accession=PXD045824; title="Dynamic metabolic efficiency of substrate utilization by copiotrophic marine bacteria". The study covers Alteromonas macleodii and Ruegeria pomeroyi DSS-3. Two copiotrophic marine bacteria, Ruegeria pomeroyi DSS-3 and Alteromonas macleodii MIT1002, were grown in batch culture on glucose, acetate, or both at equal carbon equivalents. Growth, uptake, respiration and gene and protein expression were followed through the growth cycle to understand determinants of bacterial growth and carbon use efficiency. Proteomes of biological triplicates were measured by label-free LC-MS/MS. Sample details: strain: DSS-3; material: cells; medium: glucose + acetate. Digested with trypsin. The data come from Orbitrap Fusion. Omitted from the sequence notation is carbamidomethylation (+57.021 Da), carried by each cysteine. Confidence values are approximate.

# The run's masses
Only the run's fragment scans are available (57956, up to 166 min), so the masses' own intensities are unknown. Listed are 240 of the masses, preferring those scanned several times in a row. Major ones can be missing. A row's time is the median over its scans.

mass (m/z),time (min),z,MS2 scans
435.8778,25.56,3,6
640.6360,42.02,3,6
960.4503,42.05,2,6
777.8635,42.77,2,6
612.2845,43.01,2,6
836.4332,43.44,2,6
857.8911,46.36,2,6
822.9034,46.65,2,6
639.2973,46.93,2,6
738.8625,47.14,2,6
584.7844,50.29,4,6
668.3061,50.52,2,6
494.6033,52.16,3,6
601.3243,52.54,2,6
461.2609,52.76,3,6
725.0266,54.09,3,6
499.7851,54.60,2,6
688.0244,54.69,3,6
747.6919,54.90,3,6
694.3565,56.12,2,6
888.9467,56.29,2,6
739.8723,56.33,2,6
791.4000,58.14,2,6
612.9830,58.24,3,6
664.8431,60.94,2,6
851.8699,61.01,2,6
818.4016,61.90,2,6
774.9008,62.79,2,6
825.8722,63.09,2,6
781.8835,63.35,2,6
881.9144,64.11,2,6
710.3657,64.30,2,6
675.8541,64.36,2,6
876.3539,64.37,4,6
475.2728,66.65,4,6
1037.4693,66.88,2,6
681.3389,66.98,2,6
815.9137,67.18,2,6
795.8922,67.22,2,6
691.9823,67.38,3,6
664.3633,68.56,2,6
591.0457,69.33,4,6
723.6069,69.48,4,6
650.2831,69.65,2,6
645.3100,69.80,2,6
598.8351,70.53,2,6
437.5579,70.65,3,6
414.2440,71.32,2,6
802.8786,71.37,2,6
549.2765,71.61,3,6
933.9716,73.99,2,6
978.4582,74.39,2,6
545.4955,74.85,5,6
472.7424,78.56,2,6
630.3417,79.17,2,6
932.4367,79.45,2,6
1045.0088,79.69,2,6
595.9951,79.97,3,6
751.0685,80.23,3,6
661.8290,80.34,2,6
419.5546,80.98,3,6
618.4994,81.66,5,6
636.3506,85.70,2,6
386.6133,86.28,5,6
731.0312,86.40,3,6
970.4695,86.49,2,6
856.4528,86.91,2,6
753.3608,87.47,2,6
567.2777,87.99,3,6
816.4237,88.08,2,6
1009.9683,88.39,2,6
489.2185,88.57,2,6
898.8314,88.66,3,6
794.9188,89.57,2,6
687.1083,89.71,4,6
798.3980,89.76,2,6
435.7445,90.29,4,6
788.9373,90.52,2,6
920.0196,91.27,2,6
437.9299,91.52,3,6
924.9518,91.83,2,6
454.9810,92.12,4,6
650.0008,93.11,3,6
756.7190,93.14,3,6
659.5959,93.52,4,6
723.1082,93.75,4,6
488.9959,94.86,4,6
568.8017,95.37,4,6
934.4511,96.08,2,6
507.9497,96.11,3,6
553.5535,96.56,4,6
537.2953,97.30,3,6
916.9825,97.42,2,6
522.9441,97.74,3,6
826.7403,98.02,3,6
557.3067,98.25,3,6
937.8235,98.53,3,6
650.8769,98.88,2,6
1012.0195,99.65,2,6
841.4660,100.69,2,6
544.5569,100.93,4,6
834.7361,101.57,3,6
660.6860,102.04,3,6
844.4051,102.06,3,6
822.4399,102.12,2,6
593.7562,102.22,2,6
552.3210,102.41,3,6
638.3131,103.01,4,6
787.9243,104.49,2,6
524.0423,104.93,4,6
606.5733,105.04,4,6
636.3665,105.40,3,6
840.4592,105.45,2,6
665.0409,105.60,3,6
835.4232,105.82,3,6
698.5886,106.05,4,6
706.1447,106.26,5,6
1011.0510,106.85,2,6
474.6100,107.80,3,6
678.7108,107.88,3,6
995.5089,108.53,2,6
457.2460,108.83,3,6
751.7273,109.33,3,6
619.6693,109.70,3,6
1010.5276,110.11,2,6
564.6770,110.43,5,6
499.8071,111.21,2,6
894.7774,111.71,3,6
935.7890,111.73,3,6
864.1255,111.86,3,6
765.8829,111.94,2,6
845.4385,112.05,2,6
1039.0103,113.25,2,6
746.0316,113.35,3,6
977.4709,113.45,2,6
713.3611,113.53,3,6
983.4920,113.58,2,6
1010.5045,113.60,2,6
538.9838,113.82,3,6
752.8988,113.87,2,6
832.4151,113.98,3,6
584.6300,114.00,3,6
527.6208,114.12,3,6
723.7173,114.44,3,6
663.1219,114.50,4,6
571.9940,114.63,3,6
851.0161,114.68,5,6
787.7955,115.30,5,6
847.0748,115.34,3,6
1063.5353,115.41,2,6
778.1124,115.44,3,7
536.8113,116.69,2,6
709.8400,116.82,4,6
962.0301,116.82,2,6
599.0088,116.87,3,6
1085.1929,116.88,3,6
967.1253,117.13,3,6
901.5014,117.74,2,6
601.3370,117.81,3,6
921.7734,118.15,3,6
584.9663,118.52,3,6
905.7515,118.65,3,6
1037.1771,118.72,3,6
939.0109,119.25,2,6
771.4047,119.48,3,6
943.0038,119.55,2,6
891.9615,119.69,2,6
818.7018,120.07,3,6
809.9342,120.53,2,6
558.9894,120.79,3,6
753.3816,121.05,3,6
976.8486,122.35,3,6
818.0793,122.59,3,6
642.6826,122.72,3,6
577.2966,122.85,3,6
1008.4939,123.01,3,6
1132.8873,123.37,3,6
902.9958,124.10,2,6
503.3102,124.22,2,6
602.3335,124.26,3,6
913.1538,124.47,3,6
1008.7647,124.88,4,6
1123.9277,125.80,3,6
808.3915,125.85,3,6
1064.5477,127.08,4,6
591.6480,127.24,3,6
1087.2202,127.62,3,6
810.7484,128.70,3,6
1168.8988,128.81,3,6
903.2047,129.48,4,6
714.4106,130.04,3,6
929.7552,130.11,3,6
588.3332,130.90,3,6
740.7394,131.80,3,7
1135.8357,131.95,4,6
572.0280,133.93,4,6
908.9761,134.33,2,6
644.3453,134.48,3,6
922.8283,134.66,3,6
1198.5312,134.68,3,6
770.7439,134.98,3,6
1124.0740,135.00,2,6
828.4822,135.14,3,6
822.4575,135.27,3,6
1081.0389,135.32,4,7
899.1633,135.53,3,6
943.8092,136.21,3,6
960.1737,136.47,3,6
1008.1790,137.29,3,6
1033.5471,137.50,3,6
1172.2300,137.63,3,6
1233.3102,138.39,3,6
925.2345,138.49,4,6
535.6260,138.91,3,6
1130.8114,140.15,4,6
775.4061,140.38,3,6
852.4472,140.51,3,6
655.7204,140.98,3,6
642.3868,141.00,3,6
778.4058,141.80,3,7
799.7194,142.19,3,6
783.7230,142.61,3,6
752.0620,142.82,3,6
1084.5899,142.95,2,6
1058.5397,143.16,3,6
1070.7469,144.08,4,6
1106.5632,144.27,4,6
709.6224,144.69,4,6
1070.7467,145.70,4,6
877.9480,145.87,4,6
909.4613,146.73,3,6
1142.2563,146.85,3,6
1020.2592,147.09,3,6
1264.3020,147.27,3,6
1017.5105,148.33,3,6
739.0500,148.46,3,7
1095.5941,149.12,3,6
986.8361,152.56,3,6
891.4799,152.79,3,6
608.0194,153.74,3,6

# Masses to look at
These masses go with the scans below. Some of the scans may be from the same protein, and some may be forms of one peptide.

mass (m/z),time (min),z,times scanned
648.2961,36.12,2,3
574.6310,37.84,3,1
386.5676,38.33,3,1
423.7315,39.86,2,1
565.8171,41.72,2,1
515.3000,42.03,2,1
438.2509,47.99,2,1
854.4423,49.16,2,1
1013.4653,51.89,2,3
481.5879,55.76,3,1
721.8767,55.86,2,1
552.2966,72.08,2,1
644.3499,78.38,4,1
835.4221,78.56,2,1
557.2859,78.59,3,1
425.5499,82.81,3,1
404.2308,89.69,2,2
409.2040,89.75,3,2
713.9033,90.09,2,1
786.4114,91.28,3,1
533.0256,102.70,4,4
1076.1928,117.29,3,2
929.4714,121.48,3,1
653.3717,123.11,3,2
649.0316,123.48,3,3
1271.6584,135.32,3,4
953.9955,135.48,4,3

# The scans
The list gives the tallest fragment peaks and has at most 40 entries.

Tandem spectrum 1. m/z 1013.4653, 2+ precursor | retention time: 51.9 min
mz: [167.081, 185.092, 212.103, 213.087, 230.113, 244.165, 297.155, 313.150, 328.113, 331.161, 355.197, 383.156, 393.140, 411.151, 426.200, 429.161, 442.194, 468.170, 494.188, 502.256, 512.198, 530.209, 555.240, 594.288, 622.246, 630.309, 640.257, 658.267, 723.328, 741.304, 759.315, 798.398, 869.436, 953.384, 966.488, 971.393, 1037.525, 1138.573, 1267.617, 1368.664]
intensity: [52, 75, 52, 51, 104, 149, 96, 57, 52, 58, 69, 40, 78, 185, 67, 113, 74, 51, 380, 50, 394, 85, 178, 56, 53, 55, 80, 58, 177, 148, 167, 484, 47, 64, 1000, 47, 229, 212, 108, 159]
Labelled peaks: 1368.66 -> y13, 658.27 -> b6, 640.26 -> b6-H2O, 230.11 -> a2, 331.16 -> a3
Best hit: (+42.01)-SQTDPSSHSQTPTGQRGGR - toss-up

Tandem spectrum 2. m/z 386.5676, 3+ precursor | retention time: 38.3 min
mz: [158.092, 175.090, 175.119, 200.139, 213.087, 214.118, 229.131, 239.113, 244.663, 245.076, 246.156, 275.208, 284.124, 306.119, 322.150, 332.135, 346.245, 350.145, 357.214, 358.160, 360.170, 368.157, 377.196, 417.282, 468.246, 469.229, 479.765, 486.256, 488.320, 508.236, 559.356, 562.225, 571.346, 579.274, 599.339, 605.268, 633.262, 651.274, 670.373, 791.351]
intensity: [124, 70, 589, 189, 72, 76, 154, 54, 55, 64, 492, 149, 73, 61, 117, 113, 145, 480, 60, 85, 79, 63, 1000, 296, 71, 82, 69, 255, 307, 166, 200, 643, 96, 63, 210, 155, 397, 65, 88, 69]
Labelled peaks: 275.21 -> y2, 346.25 -> y3, 417.28 -> y4, 488.32 -> y5, 244.66 -> y5^2+, 559.36 -> y6, 357.21 -> b3, 486.26 -> b4, 599.34 -> b5, 670.37 -> b6, 468.25 -> b4-H2O, 469.23 -> b4-NH3, 571.35 -> a5, 214.12 -> internal AAA, 358.16 -> internal LDE
Best hit: KLDEIAAAAKK - near certain
Probable second peptide in the scan: ETHPDAMMAR (3+, m/z 386.84): 175.12 -> y1, 246.16 -> y2, 368.16 -> b3, 377.20 -> y3, 508.24 -> y4, 579.27 -> y5, 651.27 -> b6, 791.35 -> y7

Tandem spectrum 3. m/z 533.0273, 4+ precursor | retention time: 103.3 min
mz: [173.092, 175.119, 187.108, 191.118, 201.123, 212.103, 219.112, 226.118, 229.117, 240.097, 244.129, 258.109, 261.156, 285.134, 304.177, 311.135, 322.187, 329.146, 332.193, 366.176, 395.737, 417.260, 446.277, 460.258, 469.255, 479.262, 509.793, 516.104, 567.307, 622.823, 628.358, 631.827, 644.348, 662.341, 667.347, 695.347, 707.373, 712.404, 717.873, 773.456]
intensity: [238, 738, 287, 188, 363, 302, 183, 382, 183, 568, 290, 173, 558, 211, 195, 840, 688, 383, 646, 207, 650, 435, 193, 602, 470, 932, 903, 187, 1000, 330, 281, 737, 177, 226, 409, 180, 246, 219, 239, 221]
Labelled peaks: 175.12 -> y1, 395.74 -> y7^2+, 460.26 -> y8^2+, 509.79 -> y9^2+, 567.31 -> y10^2+, 631.83 -> y11^2+, 667.35 -> y12^2+, 717.87 -> y13^2+, 322.19 -> b3, 469.26 -> b4, 695.35 -> b6, 622.82 -> y11-H2O^2+, 304.18 -> b3-H2O, 173.09 -> internal TA, 191.12 -> internal FA-CO, 201.12 -> internal VE-CO, 219.11 -> internal FA, 229.12 -> internal VE, 285.13 -> internal HF
Best hit: ALHFPETAEDVEGFAALRR - near certain

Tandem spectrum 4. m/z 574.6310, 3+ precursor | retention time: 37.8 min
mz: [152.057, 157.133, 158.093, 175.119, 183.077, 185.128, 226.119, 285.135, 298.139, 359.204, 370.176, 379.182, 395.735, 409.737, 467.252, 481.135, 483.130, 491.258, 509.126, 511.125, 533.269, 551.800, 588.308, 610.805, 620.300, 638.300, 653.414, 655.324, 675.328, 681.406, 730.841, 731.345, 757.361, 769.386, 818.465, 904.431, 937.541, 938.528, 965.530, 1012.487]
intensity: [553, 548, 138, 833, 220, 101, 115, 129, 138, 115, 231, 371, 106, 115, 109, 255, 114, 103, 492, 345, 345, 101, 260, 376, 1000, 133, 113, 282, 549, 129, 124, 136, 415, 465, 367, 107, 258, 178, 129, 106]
Labelled peaks: 175.12 -> y1, 533.27 -> y5, 620.30 -> y6, 757.36 -> y7, 379.18 -> y7^2+, 904.43 -> y8, 769.39 -> y14^2+, 185.13 -> b2, 681.41 -> b7, 818.47 -> b8, 409.74 -> b8^2+, 965.53 -> b9, 551.80 -> b10^2+, 158.09 -> y1-NH3, 370.18 -> y7-H2O^2+, 157.13 -> a2, 653.41 -> a7, 937.54 -> a9, 285.14 -> internal HF
Best hit: ALSGRPVHFHSASAER - very likely

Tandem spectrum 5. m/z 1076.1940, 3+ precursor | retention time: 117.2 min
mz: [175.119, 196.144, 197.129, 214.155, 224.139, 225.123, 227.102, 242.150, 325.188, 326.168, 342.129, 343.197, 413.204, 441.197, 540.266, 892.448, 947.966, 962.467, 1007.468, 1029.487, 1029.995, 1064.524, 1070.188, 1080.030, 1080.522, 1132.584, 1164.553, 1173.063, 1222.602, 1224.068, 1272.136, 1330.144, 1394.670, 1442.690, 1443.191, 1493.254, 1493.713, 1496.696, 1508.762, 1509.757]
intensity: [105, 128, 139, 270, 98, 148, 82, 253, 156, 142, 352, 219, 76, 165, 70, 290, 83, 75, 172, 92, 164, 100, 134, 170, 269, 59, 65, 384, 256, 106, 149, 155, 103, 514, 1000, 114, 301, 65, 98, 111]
Labelled peaks: 175.12 -> y1, 892.45 -> y10, 1007.47 -> y11, 947.97 -> y19^2+, 1080.03 -> y21^2+, 1173.06 -> y22^2+, 1222.60 -> y23^2+, 1272.14 -> y24^2+, 1442.69 -> y27^2+, 242.15 -> b2, 343.20 -> b3, 1164.55 -> y22-NH3^2+, 224.14 -> b2-H2O, 225.12 -> b2-NH3, 325.19 -> b3-H2O, 326.17 -> b3-NH3, 214.16 -> a2, 1070.19 -> parent-H2O^3+, 227.10 -> internal PE, 342.13 -> internal PED, 441.20 -> internal PEDV, 540.27 -> internal PEDVV, 1080.52 -> y21^2+ iso1, 1443.19 -> y27^2+ iso1
Best hit: QLTPEDVVWTYSGVRPLYDDGASSATAATR - very likely

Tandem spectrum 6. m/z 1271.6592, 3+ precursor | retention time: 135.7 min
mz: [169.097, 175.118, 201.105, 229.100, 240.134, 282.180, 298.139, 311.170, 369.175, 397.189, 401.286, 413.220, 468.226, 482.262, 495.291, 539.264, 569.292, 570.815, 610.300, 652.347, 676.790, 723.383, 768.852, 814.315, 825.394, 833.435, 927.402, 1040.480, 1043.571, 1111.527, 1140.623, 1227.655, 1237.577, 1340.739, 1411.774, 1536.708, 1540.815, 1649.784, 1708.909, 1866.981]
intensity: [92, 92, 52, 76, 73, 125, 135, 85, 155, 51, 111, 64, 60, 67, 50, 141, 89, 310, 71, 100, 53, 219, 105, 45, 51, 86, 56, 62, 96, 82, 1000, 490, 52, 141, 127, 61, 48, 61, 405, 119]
Labelled peaks: 175.12 -> y1, 401.29 -> y3, 833.44 -> y7, 1043.57 -> y9, 1140.62 -> y10, 570.82 -> y10^2+, 1227.66 -> y11, 1340.74 -> y12, 1411.77 -> y13, 1540.82 -> y14, 1708.91 -> y16, 1866.98 -> y18, 282.18 -> b3, 413.22 -> b4, 652.35 -> b7, 723.38 -> b8, 1536.71 -> b16, 1649.78 -> b17, 169.10 -> internal PA, 201.11 -> internal PM-CO, 229.10 -> internal PM, 240.13 -> internal PAA, 298.14 -> internal APE, 311.17 -> internal PAAA, 369.18 -> internal AAPE, 397.19 -> internal PMPA, 468.23 -> internal PMPAA, 482.26 -> internal PAEAL, 539.26 -> internal PMPAAA, 569.29 -> internal PAEALS
Best hit: ALPMPAAAPESAEDQGLLALGTPAEALSPPLSTEDLIR - very likely

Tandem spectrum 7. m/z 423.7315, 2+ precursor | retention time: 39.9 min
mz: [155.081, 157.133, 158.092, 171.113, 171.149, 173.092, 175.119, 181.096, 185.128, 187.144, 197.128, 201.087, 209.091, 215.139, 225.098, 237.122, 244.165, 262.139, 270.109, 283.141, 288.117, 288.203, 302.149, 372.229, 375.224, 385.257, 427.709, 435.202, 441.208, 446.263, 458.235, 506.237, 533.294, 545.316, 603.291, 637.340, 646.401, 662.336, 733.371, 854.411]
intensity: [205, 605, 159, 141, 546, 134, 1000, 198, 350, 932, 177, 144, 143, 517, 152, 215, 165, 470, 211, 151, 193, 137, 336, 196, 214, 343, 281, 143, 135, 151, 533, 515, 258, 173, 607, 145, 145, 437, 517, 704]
Labelled peaks: 262.14 -> y2, 375.22 -> y3, 446.26 -> y4, 533.29 -> y5, 662.34 -> y6, 733.37 -> y7, 185.13 -> b2, 157.13 -> a2, 270.11 -> internal AES-H2O, 288.12 -> internal AES
Best hit: LAESALDK - near certain

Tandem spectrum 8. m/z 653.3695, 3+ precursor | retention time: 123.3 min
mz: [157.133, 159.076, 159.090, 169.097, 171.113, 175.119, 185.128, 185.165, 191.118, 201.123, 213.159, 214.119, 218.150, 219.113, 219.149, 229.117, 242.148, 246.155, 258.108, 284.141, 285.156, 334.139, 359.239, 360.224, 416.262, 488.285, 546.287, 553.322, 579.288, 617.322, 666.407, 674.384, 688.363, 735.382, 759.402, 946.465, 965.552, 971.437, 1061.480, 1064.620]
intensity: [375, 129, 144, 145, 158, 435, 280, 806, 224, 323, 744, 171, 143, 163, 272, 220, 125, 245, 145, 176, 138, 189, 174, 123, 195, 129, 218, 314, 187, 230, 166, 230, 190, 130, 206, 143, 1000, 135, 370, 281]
Labelled peaks: 175.12 -> y1, 359.24 -> y3, 416.26 -> y4, 553.32 -> y5, 666.41 -> y6, 965.55 -> y9, 1064.62 -> y10, 674.38 -> y12^2+, 213.16 -> b2, 185.17 -> a2, 214.12 -> internal VN, 284.14 -> internal PW, 285.16 -> internal VNA, 159.09 -> Imm-W
Best hit: VLVNAGGPWVGELIHGALR - near certain
Probable second peptide in the scan: ALGDVTVLAAGASAAAAGEAAAK (3+, m/z 652.69): 185.13 -> b2, 218.15 -> y2, 242.15 -> b3, 360.22 -> y4, 546.29 -> y6, 617.32 -> y7, 688.36 -> y8, 759.40 -> y9

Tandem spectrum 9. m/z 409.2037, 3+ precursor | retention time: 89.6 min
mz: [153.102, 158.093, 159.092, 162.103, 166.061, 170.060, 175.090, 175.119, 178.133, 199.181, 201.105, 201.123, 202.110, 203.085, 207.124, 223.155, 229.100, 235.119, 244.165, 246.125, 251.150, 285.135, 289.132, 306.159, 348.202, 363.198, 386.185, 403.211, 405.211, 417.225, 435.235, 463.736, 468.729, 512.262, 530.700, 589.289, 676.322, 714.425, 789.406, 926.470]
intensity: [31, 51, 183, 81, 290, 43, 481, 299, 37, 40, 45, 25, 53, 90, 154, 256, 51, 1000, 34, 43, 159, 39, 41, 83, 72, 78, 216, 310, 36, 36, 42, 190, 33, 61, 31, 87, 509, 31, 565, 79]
Labelled peaks: 175.12 -> y1, 306.16 -> y2, 403.21 -> y3, 202.11 -> y3^2+, 589.29 -> y4, 676.32 -> y5, 789.41 -> y6, 926.47 -> y7, 463.74 -> y7^2+, 512.26 -> y8^2+, 203.09 -> b2, 158.09 -> y1-NH3, 289.13 -> y2-NH3, 386.19 -> y3-NH3, 175.09 -> a2, 201.11 -> internal MP-CO, 201.12 -> internal IS, 207.12 -> internal PH-CO, 223.16 -> internal HI-CO, 229.10 -> internal MP, 235.12 -> internal PH, 251.15 -> internal HI, 348.20 -> internal PHI, 435.24 -> internal PHIS, 159.09 -> Imm-W
Best hit: AMPHISWPMR - near certain

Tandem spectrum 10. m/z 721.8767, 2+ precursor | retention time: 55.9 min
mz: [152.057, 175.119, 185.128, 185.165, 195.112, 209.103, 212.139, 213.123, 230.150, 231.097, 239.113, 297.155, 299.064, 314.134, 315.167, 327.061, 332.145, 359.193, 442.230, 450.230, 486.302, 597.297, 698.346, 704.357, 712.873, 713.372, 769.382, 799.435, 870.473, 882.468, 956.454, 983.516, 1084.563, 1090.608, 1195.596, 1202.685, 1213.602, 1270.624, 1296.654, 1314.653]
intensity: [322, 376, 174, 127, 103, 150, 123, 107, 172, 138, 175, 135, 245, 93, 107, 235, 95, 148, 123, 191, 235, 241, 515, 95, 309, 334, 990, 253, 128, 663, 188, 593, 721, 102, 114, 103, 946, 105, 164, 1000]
Labelled peaks: 175.12 -> y1, 450.23 -> y4, 597.30 -> y5, 698.35 -> y6, 769.38 -> y7, 882.47 -> y8, 983.52 -> y9, 1084.56 -> y10, 1213.60 -> y11, 1314.65 -> y12, 230.15 -> b2, 359.19 -> b3, 1195.60 -> y11-H2O, 1296.65 -> y12-H2O, 212.14 -> b2-H2O, 213.12 -> b2-NH3, 442.23 -> b4-H2O, 712.87 -> parent-H2O^2+, 185.13 -> internal LA, 231.10 -> internal TE, 314.13 -> internal TET-H2O, 332.15 -> internal TET, 713.37 -> parent-H2O^2+ iso1
Best hit: KTETTLATFSTSR - near certain

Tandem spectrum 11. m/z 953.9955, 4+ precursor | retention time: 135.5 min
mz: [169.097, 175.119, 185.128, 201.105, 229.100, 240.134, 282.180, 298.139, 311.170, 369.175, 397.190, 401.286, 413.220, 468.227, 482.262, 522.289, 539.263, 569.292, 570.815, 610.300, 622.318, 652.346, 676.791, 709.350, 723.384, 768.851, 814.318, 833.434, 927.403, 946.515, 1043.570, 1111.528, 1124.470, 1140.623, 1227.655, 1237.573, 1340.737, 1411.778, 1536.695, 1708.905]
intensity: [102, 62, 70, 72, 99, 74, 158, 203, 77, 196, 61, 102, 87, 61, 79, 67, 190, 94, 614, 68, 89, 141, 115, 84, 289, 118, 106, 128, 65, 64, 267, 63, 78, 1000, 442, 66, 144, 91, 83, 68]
The same neutral mass as scan 6, at another charge and at about the same time. Shared peaks include scan 6's y7, y9, y10, y10^2+, y11, y12, y13 and y16.
Labelled peaks: 175.12 -> y1, 401.29 -> y3, 833.43 -> y7, 946.52 -> y8, 1043.57 -> y9, 522.29 -> y9^2+, 1140.62 -> y10, 570.82 -> y10^2+, 1227.66 -> y11, 1340.74 -> y12, 1411.78 -> y13, 1708.91 -> y16, 185.13 -> b2, 282.18 -> b3, 413.22 -> b4, 652.35 -> b7, 723.38 -> b8, 1536.70 -> b16, 169.10 -> internal PA, 201.11 -> internal PM-CO, 229.10 -> internal PM, 240.13 -> internal PAA, 298.14 -> internal APE, 311.17 -> internal PAAA, 369.18 -> internal AAPE, 397.19 -> internal PMPA, 468.23 -> internal PMPAA, 482.26 -> internal PAEAL, 539.26 -> internal PMPAAA, 569.29 -> internal PAEALS
Best hit: ALPMPAAAPESAEDQGLLALGTPAEALSPPLSTEDLIR - very likely

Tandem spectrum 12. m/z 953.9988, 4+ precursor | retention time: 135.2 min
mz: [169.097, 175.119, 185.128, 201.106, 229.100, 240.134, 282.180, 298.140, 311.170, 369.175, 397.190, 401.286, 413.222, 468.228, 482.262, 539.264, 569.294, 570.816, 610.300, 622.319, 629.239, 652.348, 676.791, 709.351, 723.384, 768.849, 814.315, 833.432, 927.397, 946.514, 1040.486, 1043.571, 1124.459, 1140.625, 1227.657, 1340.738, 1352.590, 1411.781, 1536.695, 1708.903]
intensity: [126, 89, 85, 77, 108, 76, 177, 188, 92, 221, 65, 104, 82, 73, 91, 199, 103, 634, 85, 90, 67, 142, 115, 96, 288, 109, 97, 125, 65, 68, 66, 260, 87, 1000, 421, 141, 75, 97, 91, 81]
The same neutral mass as scan 6, in a different charge state and at about the same time. The peaks in common include scan 6's y7, y9, y10, y10^2+, y11, y12, y13 and y16.
Labelled peaks: 175.12 -> y1, 401.29 -> y3, 833.43 -> y7, 946.51 -> y8, 1043.57 -> y9, 1140.63 -> y10, 570.82 -> y10^2+, 1227.66 -> y11, 1340.74 -> y12, 1411.78 -> y13, 1708.90 -> y16, 185.13 -> b2, 282.18 -> b3, 413.22 -> b4, 652.35 -> b7, 723.38 -> b8, 1536.70 -> b16, 169.10 -> internal PA, 201.11 -> internal PM-CO, 229.10 -> internal PM, 240.13 -> internal PAA, 298.14 -> internal APE, 311.17 -> internal PAAA, 369.18 -> internal AAPE, 397.19 -> internal PMPA, 468.23 -> internal PMPAA, 482.26 -> internal PAEAL, 539.26 -> internal PMPAAA, 569.29 -> internal PAEALS, 629.24 -> internal PESAED
Best hit: ALPMPAAAPESAEDQGLLALGTPAEALSPPLSTEDLIR - very likely

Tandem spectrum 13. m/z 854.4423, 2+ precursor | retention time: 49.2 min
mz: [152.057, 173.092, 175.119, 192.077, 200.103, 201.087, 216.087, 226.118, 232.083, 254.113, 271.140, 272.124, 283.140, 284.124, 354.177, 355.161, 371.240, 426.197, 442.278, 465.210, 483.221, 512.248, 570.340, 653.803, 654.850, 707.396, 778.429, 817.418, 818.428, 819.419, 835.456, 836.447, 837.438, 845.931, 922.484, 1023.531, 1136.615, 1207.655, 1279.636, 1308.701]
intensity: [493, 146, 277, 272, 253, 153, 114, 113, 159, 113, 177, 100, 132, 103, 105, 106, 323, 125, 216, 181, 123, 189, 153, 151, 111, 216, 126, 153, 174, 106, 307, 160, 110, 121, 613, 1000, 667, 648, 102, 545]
Labelled peaks: 175.12 -> y1, 371.24 -> y3, 442.28 -> y4, 570.34 -> y5, 707.40 -> y6, 778.43 -> y7, 835.46 -> y8, 922.48 -> y9, 1023.53 -> y10, 1136.62 -> y11, 1207.66 -> y12, 1308.70 -> y13, 654.85 -> y13^2+, 201.09 -> b2, 272.12 -> b3, 818.43 -> y8-NH3, 254.11 -> b3-H2O, 483.22 -> b5-H2O, 173.09 -> a2, 845.93 -> parent-NH3^2+, 200.10 -> internal AQ, 271.14 -> internal AAQ
Best hit: EAAQTALTSGAHQAPVR - near certain

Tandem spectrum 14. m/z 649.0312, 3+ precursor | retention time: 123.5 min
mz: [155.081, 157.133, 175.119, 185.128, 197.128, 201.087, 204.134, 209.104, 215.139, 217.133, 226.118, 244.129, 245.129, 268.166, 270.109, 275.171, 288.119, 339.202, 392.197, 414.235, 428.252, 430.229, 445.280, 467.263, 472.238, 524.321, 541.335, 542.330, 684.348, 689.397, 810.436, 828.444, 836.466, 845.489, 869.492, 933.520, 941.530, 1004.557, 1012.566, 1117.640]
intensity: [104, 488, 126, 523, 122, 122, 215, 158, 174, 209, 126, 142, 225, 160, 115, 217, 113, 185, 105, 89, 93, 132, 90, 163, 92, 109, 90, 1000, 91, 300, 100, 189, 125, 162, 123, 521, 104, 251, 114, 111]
Labelled peaks: 204.13 -> y2, 275.17 -> y3, 445.28 -> y5, 542.33 -> y6, 689.40 -> y7, 836.47 -> y8, 933.52 -> y9, 467.26 -> y9^2+, 1004.56 -> y10, 1117.64 -> y11, 185.13 -> b2, 472.24 -> b5, 828.44 -> b8, 941.53 -> b9, 1012.57 -> b10, 428.25 -> y5-NH3, 810.44 -> b8-H2O, 157.13 -> a2, 155.08 -> internal PG, 201.09 -> internal AE, 217.13 -> internal PF-CO, 244.13 -> internal DK, 245.13 -> internal PF, 268.17 -> internal PGL, 270.11 -> internal AES-H2O, 288.12 -> internal AES, 339.20 -> internal PGLA, 392.20 -> internal PFF
Best hit: LAESALDKIAPFFPGLAGK - near certain

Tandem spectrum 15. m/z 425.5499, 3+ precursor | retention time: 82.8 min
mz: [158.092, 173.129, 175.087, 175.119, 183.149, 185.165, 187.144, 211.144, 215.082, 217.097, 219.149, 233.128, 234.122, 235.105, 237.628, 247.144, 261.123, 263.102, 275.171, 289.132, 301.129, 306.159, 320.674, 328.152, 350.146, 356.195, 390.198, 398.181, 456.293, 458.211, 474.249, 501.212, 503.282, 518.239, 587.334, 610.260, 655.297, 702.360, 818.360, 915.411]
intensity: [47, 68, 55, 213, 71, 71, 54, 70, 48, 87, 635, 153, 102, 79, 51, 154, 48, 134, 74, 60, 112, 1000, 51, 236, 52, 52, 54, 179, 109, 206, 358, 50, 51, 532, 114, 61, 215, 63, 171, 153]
Labelled peaks: 175.12 -> y1, 306.16 -> y2, 518.24 -> y4, 655.30 -> y5, 328.15 -> y5^2+, 818.36 -> y6, 915.41 -> y7, 458.21 -> y7^2+, 247.14 -> b2, 158.09 -> y1-NH3, 289.13 -> y2-NH3, 501.21 -> y4-NH3, 219.15 -> a2, 183.15 -> internal LP-CO, 211.14 -> internal LP, 233.13 -> internal PY-CO, 261.12 -> internal PY, 301.13 -> internal YH, 350.15 -> internal HPD, 398.18 -> internal PYH, 610.26 -> internal PYHPD
Best hit: FVLPYHPDMR - near certain

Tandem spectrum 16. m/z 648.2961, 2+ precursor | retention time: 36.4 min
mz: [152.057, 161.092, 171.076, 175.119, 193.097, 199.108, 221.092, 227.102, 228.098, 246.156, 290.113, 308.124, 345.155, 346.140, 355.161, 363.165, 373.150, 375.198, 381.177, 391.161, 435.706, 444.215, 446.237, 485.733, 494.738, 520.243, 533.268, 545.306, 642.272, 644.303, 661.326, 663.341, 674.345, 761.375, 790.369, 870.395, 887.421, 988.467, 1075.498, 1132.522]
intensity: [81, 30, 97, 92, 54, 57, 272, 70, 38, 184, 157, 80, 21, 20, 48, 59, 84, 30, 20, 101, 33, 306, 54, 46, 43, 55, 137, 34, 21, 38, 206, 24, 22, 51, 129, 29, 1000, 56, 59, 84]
Labelled peaks: 175.12 -> y1, 246.16 -> y2, 375.20 -> y3, 446.24 -> y4, 533.27 -> y5, 661.33 -> y6, 790.37 -> y7, 887.42 -> y8, 444.22 -> y8^2+, 988.47 -> y9, 494.74 -> y9^2+, 1075.50 -> y10, 1132.52 -> y11, 221.09 -> b2, 308.12 -> b3, 644.30 -> y6-NH3, 870.40 -> y8-NH3, 435.71 -> y8-NH3^2+, 485.73 -> y9-H2O^2+, 290.11 -> b3-H2O, 391.16 -> b4-H2O, 193.10 -> a2, 199.11 -> internal TP, 227.10 -> internal PE, 355.16 -> internal PEQ, 642.27 -> internal PEQSAE
Best hit: YGSTPEQSAEAR - near certain

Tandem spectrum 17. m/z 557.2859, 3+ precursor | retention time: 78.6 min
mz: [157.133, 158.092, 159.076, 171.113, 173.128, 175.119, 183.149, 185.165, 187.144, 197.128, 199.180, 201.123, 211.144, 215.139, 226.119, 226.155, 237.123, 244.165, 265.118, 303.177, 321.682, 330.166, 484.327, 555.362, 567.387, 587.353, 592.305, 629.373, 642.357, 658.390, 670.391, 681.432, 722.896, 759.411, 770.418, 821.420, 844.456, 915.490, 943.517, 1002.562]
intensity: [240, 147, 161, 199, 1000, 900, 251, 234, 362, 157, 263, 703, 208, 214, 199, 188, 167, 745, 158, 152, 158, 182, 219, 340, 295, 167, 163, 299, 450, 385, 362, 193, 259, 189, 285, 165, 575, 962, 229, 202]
Labelled peaks: 175.12 -> y1, 642.36 -> y5, 321.68 -> y5^2+, 770.42 -> y7, 215.14 -> b2, 330.17 -> b3, 158.09 -> y1-NH3, 197.13 -> b2-H2O, 187.14 -> a2, 226.12 -> internal PAG
Best hit: TLDLSSDPAGAPLQER - very likely

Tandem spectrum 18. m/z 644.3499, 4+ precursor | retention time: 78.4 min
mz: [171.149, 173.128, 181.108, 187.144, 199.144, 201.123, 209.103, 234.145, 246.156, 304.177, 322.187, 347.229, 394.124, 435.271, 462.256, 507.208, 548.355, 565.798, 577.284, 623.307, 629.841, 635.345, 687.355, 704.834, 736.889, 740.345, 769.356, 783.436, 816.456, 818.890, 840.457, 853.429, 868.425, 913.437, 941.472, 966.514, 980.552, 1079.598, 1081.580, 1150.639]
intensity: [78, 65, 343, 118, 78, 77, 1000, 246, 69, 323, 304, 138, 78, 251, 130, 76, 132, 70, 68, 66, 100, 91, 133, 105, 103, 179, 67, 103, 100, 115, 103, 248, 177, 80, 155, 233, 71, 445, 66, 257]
Labelled peaks: none
Best hit: unidentified
Part of the spectrum fits: HALIIYDDLSK (2+, m/z 644.35): 209.10 -> b2, 234.15 -> y2, 322.19 -> b3, 347.23 -> y3, 435.27 -> b4, 462.26 -> y4, 548.36 -> b5, 577.28 -> y5, 740.35 -> y6, 853.43 -> y7, 941.47 -> b8, 966.51 -> y8, 1079.60 -> y9, 1150.64 -> y10

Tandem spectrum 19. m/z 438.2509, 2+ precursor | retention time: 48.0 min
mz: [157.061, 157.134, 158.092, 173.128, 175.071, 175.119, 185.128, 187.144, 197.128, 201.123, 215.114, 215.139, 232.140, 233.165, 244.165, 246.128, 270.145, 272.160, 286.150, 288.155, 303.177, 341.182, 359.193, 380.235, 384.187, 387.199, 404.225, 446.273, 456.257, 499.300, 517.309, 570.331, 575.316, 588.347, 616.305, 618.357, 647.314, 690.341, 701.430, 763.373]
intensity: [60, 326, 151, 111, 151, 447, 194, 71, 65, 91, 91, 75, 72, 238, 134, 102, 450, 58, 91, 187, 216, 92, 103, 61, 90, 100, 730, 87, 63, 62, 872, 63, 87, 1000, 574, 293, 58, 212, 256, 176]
Labelled peaks: 175.12 -> y1, 232.14 -> y2, 303.18 -> y3, 404.23 -> y4, 517.31 -> y5, 588.35 -> y6, 701.43 -> y7, 175.07 -> b2, 288.16 -> b3, 359.19 -> b4, 158.09 -> y1-NH3, 215.11 -> y2-NH3, 286.15 -> y3-NH3, 387.20 -> y4-NH3, 499.30 -> y5-H2O, 570.33 -> y6-H2O, 157.06 -> b2-H2O, 270.15 -> b3-H2O, 341.18 -> b4-H2O, 157.13 -> internal LA-CO, 173.13 -> internal SL-CO, 185.13 -> internal LA, 187.14 -> internal LT-CO, 197.13 -> internal LT-H2O, 201.12 -> internal SL, 215.14 -> internal LT, 272.16 -> internal SLA
Best hit: SSLALTAGR - near certain

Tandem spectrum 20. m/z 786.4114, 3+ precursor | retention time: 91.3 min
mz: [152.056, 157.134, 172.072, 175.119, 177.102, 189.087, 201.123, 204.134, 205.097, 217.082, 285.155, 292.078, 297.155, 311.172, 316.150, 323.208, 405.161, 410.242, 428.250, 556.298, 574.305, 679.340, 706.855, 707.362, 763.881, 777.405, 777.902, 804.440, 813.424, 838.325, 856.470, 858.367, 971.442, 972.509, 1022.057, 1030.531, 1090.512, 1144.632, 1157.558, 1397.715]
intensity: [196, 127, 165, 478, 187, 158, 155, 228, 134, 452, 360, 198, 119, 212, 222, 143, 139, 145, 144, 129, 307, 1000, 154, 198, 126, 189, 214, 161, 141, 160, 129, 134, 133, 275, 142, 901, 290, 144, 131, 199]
Labelled peaks: none
Best hit: no confident match

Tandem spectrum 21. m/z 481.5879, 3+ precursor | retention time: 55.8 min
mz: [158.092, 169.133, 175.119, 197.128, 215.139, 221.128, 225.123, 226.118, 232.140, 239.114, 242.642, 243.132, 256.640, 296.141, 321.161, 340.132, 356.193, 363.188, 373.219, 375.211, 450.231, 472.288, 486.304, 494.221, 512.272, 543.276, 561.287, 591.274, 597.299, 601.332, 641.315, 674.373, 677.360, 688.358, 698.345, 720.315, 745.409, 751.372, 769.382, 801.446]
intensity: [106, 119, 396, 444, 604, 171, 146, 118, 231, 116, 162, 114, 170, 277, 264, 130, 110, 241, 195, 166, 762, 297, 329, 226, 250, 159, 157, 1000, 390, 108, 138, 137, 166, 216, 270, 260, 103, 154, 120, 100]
Same neutral mass as scan 10, in a different charge state and at about the same time. The peaks in common include that scan's y1, y4, y5, y6 and y7.
Labelled peaks: 175.12 -> y1, 450.23 -> y4, 597.30 -> y5, 698.35 -> y6, 769.38 -> y7, 561.29 -> b5, 674.37 -> b6, 745.41 -> b7, 158.09 -> y1-NH3, 751.37 -> y7-H2O, 543.28 -> b5-H2O
Best hit: KTETTLATFSTSR - near certain

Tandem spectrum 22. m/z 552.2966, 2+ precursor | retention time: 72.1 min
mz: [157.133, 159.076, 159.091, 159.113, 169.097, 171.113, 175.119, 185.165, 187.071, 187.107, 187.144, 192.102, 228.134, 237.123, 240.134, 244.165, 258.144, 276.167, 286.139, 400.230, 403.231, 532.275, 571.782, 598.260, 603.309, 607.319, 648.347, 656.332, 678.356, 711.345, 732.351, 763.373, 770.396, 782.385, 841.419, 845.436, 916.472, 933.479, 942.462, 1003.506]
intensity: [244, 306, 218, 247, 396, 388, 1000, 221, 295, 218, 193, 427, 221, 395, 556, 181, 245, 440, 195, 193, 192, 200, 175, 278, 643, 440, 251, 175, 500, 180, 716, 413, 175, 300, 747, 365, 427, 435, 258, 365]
Labelled peaks: 175.12 -> y1, 400.23 -> y3, 648.35 -> y5, 763.37 -> y6, 933.48 -> y8, 171.11 -> b2, 228.13 -> b3, 603.31 -> b6, 286.14 -> internal GID
Best hit: AVGIDFTPQR - very likely
Probable second peptide in the scan: VSALEAELDR (2+, m/z 551.79): 187.11 -> b2, 258.14 -> b3, 403.23 -> y3, 532.28 -> y4, 732.35 -> y6, 845.44 -> y7, 916.47 -> y8, 1003.51 -> y9

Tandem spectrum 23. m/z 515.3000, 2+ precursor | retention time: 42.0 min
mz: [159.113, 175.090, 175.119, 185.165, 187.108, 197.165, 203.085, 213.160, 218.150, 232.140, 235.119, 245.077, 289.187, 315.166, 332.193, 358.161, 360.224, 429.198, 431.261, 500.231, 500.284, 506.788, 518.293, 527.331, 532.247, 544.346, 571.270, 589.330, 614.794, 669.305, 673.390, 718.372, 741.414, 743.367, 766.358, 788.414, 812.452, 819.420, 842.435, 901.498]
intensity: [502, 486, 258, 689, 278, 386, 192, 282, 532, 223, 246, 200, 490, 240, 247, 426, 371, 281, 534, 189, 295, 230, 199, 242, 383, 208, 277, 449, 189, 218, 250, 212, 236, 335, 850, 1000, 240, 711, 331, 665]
Against scan 2, the neutral mass is about 128.10 Da lighter. Shifted by that mass: scan 2's y3 to 218.15 (y2 here), y4 to 289.19 (y3 here), y5 to 360.22 (y4 here), y6 to 431.26 (y5 here).
Labelled peaks: 218.15 -> y2, 289.19 -> y3, 360.22 -> y4, 431.26 -> y5, 544.35 -> y6, 673.39 -> y7, 788.41 -> y8, 901.50 -> y9, 741.41 -> b7, 812.45 -> b8, 506.79 -> parent-NH3^2+, 358.16 -> internal LDE, 429.20 -> internal DEIA
Best hit: KLDEIAAAAK - near certain

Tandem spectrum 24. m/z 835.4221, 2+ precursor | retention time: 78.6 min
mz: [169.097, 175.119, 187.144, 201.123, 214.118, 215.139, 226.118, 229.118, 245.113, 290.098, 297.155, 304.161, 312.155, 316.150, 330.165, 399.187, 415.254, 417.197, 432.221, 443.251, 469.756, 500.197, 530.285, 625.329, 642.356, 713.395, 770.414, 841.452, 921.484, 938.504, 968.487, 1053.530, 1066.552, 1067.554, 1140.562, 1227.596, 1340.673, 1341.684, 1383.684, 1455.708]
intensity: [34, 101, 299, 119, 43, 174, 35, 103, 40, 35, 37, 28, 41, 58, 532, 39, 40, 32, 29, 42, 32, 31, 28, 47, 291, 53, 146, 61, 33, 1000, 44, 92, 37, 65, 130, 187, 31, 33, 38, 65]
Same neutral mass as scan 17, in a different charge state and at about the same time. The peaks in common include scan 17's b2, b3, y1, y5 and y7.
Labelled peaks: 175.12 -> y1, 304.16 -> y2, 432.22 -> y3, 642.36 -> y5, 713.40 -> y6, 770.41 -> y7, 841.45 -> y8, 938.50 -> y9, 469.76 -> y9^2+, 1053.53 -> y10, 1140.56 -> y11, 1227.60 -> y12, 1340.67 -> y13, 1455.71 -> y14, 215.14 -> b2, 330.17 -> b3, 443.25 -> b4, 530.29 -> b5, 625.33 -> y5-NH3, 921.48 -> y9-NH3, 312.16 -> b3-H2O, 187.14 -> a2, 415.25 -> a4, 169.10 -> internal PA, 201.12 -> internal LS, 226.12 -> internal PAG, 229.12 -> internal LD, 290.10 -> internal SSD, 297.16 -> internal PAGA, 316.15 -> internal DLS, 1341.68 -> y13 iso1
Best hit: TLDLSSDPAGAPLQER - near certain

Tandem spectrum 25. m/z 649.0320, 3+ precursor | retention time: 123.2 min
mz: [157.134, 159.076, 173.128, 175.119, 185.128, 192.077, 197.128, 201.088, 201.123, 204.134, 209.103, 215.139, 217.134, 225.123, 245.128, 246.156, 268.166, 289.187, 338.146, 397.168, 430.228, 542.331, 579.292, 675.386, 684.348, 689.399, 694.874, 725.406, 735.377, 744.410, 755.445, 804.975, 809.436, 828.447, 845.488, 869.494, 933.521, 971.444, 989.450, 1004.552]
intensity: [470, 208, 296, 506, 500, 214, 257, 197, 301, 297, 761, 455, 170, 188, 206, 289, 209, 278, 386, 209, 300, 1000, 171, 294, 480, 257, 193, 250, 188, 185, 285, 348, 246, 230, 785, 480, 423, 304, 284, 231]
The same precursor as scan 14 and at about the same time. Recurring here: scan 14's b2, b8, y2, y6, y7, y9 and y10.
Labelled peaks: 204.13 -> y2, 542.33 -> y6, 689.40 -> y7, 933.52 -> y9, 1004.55 -> y10, 185.13 -> b2, 828.45 -> b8, 157.13 -> a2, 268.17 -> internal PGL
Best hit: LAESALDKIAPFFPGLAGK - very likely

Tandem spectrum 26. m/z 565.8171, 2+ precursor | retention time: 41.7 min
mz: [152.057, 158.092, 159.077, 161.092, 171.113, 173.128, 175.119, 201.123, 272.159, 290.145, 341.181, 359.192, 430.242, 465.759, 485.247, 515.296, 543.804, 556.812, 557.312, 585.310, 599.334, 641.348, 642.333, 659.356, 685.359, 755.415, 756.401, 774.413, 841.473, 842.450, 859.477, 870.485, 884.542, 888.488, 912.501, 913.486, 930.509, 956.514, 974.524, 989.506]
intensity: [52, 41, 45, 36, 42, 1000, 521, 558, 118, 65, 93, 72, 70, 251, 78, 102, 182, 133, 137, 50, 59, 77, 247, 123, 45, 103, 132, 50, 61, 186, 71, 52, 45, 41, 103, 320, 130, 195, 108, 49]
Labelled peaks: 175.12 -> y1, 290.15 -> y2, 659.36 -> y6, 859.48 -> y8, 430.24 -> y8^2+, 930.51 -> y9, 465.76 -> y9^2+, 515.30 -> y10^2+, 201.12 -> b2, 272.16 -> b3, 359.19 -> b4, 956.51 -> b10, 158.09 -> y1-NH3, 585.31 -> y5-NH3, 641.35 -> y6-H2O, 642.33 -> y6-NH3, 755.42 -> y7-NH3, 842.45 -> y8-NH3, 912.50 -> y9-H2O, 913.49 -> y9-NH3, 341.18 -> b4-H2O, 173.13 -> a2, 556.81 -> parent-H2O^2+, 159.08 -> internal AS, 171.11 -> internal VA, 557.31 -> parent-H2O^2+ iso1
Best hit: TVASLGGVRDR - near certain

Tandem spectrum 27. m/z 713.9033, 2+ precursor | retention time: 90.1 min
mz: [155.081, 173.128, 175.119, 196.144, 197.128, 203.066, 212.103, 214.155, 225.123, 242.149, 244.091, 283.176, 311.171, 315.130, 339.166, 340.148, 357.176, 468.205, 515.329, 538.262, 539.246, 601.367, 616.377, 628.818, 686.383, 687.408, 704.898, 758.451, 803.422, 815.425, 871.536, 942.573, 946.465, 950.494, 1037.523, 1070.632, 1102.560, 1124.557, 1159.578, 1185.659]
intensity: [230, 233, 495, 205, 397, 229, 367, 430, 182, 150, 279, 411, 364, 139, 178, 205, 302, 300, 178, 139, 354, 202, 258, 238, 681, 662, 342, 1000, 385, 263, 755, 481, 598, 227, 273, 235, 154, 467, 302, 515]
Labelled peaks: 175.12 -> y1, 515.33 -> y5, 616.38 -> y6, 687.41 -> y7, 758.45 -> y8, 871.54 -> y9, 942.57 -> y10, 1070.63 -> y11, 1185.66 -> y12, 242.15 -> b2, 357.18 -> b3, 225.12 -> b2-NH3, 339.17 -> b3-H2O, 340.15 -> b3-NH3, 468.21 -> b4-NH3, 538.26 -> b5-H2O, 539.25 -> b5-NH3, 214.16 -> a2, 704.90 -> parent-H2O^2+, 244.09 -> internal DQ, 315.13 -> internal DQA
Best hit: QLDQALAATGVLAR - near certain
Probable second peptide in the scan: SDVSSFSDAELLR (2+, m/z 713.35): 203.07 -> b2, 601.37 -> y5, 803.42 -> y7, 950.49 -> y8, 1037.52 -> y9, 1124.56 -> y10

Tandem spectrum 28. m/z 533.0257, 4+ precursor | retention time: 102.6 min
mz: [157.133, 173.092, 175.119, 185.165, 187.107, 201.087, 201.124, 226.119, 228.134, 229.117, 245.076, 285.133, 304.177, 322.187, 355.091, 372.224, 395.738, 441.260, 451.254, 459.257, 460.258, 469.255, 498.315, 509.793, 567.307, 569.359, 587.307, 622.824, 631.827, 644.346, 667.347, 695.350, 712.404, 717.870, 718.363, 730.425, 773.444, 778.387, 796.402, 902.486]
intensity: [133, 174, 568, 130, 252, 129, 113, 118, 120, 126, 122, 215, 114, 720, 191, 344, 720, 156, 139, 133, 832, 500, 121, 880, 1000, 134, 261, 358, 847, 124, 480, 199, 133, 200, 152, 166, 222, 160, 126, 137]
The same precursor as scan 3. Shared peaks include that scan's y1, y7^2+, y8^2+, y9^2+, y10^2+, y11^2+, y12^2+ and y13^2+.
Labelled peaks: 175.12 -> y1, 395.74 -> y7^2+, 460.26 -> y8^2+, 509.79 -> y9^2+, 567.31 -> y10^2+, 631.83 -> y11^2+, 667.35 -> y12^2+, 717.87 -> y13^2+, 322.19 -> b3, 469.26 -> b4, 695.35 -> b6, 796.40 -> b7, 498.32 -> y4-NH3, 773.44 -> y7-NH3, 902.49 -> y8-NH3, 622.82 -> y11-H2O^2+, 304.18 -> b3-H2O, 778.39 -> b7-H2O, 157.13 -> a2, 441.26 -> a4, 173.09 -> internal TA, 201.09 -> internal AE, 201.12 -> internal VE-CO, 229.12 -> internal VE, 245.08 -> internal ED, 285.13 -> internal HF
Best hit: ALHFPETAEDVEGFAALRR - near certain

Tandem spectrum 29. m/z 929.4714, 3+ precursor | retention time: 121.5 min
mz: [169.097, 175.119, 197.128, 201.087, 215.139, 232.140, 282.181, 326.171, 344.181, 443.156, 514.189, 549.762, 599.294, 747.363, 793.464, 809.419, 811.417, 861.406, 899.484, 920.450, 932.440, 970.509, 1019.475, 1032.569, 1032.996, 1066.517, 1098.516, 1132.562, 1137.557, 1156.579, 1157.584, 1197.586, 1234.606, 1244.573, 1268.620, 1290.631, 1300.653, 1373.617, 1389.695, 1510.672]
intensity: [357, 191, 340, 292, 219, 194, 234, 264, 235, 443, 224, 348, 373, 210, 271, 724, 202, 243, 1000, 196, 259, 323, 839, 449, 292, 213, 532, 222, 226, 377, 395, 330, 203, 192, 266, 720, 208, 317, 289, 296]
Labelled peaks: none
Best hit: no reliable match
Part of the spectrum fits: AASRPVNDSAEVAQVGTISANGESEIGR (3+, m/z 929.13): 175.12 -> y1, 232.14 -> y2, 747.36 -> y7, 861.41 -> y8, 932.44 -> y9, 1019.48 -> y10, 1098.52 -> b11, 1132.56 -> y11, 1197.59 -> b12, 1268.62 -> b13, 1290.63 -> y13, 1389.70 -> y14

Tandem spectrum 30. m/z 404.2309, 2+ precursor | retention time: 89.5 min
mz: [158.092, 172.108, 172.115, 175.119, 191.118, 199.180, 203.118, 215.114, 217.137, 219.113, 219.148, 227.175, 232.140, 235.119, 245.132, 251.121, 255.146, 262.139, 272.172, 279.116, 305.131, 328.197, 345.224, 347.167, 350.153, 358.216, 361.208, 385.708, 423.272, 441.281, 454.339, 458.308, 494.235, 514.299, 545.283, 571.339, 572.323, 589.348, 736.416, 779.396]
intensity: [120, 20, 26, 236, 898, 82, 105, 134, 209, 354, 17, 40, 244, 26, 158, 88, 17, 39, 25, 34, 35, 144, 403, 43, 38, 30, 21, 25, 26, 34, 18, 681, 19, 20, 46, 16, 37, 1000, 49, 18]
Labelled peaks: 175.12 -> y1, 232.14 -> y2, 345.22 -> y3, 458.31 -> y4, 589.35 -> y5, 736.42 -> y6, 219.11 -> b2, 350.15 -> b3, 158.09 -> y1-NH3, 215.11 -> y2-NH3, 328.20 -> y3-NH3, 441.28 -> y4-NH3, 572.32 -> y5-NH3, 191.12 -> a2, 199.18 -> internal LL-CO, 217.14 -> internal ML-CO, 227.18 -> internal LL, 245.13 -> internal ML, 251.12 -> internal FM-CO, 279.12 -> internal FM, 358.22 -> internal MLL
Best hit: AFMLLGR - near certain

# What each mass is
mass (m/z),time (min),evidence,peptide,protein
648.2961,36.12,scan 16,YGSTPEQSAEAR,"Thioredoxin domain protein, DsbA family (Q5LTM3)"
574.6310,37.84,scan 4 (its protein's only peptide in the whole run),ALSGRPVHFHSASAER,"Heat shock protein, Hsp70 family (Q5LWN7) (rests on one peptide)"
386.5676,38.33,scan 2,KLDEIAAAAKK,Uncharacterized protein (Q5LXA5)
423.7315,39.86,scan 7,LAESALDK,glpD
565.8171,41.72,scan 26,TVASLGGVRDR,Uncharacterized protein (Q5LXA5)
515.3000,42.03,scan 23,KLDEIAAAAK,Uncharacterized protein (Q5LXA5)
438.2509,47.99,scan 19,SSLALTAGR,Uncharacterized protein (Q5LXA5)
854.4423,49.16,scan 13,EAAQTALTSGAHQAPVR,"Thioredoxin domain protein, DsbA family (Q5LTM3)"
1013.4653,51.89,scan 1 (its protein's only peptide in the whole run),(+42.01)-SQTDPSSHSQTPTGQRGGR (uncertain),"Polymer-forming cytoskeletal protein (A0A9Q3WRV4), if the peptide is right (rests on one peptide)"
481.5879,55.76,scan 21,KTETTLATFSTSR,Uncharacterized protein (Q5LXA5)
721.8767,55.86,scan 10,KTETTLATFSTSR,Uncharacterized protein (Q5LXA5)
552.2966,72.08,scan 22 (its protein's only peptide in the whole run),AVGIDFTPQR,"Transcriptional regulator, LysR family (Q5LXB0) (rests on one peptide)"
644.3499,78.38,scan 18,unknown,-
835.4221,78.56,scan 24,TLDLSSDPAGAPLQER,glpD
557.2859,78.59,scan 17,TLDLSSDPAGAPLQER,glpD
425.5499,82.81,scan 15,FVLPYHPDMR,glpD
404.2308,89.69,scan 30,AFMLLGR,Uncharacterized protein (Q5LXA5)
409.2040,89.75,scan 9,AMPHISWPMR,glpD
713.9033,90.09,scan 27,QLDQALAATGVLAR,"Thioredoxin domain protein, DsbA family (Q5LTM3)"
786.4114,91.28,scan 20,unknown,-
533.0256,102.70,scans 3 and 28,ALHFPETAEDVEGFAALRR,Uncharacterized protein (Q5LXA5)
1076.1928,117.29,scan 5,QLTPEDVVWTYSGVRPLYDDGASSATAATR,glpD
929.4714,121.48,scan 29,unknown,-
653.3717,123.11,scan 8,VLVNAGGPWVGELIHGALR,glpD
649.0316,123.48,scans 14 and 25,LAESALDKIAPFFPGLAGK,glpD
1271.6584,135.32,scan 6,ALPMPAAAPESAEDQGLLALGTPAEALSPPLSTEDLIR,Uncharacterized protein (Q5LXA5)
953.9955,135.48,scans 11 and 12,ALPMPAAAPESAEDQGLLALGTPAEALSPPLSTEDLIR,Uncharacterized protein (Q5LXA5)

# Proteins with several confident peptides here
- Scans 2, 3, 6, 10, 11, 12, 19, 21, 23, 26, 28 and 30: 8 peptides of Uncharacterized protein (SPO0311, Q5LXA5). These scans cover residues 125-147, 151-207, 259-278 and 323-329 of its 335 residues.
- Scans 5, 7, 8, 9, 14, 15, 17, 24 and 25: 7 peptides of Glycerol-3-phosphate dehydrogenase (glpD, Q5LVH0). These scans cover residues 82-101, 149-164, 231-249, 333-362 and 390-408 of its 523 residues.
- Scans 13, 16 and 27: 3 peptides of Thioredoxin domain protein, DsbA family (SPO1390, Q5LTM3). These scans cover residues 29-42, 69-80 and 157-173 of its 219 residues.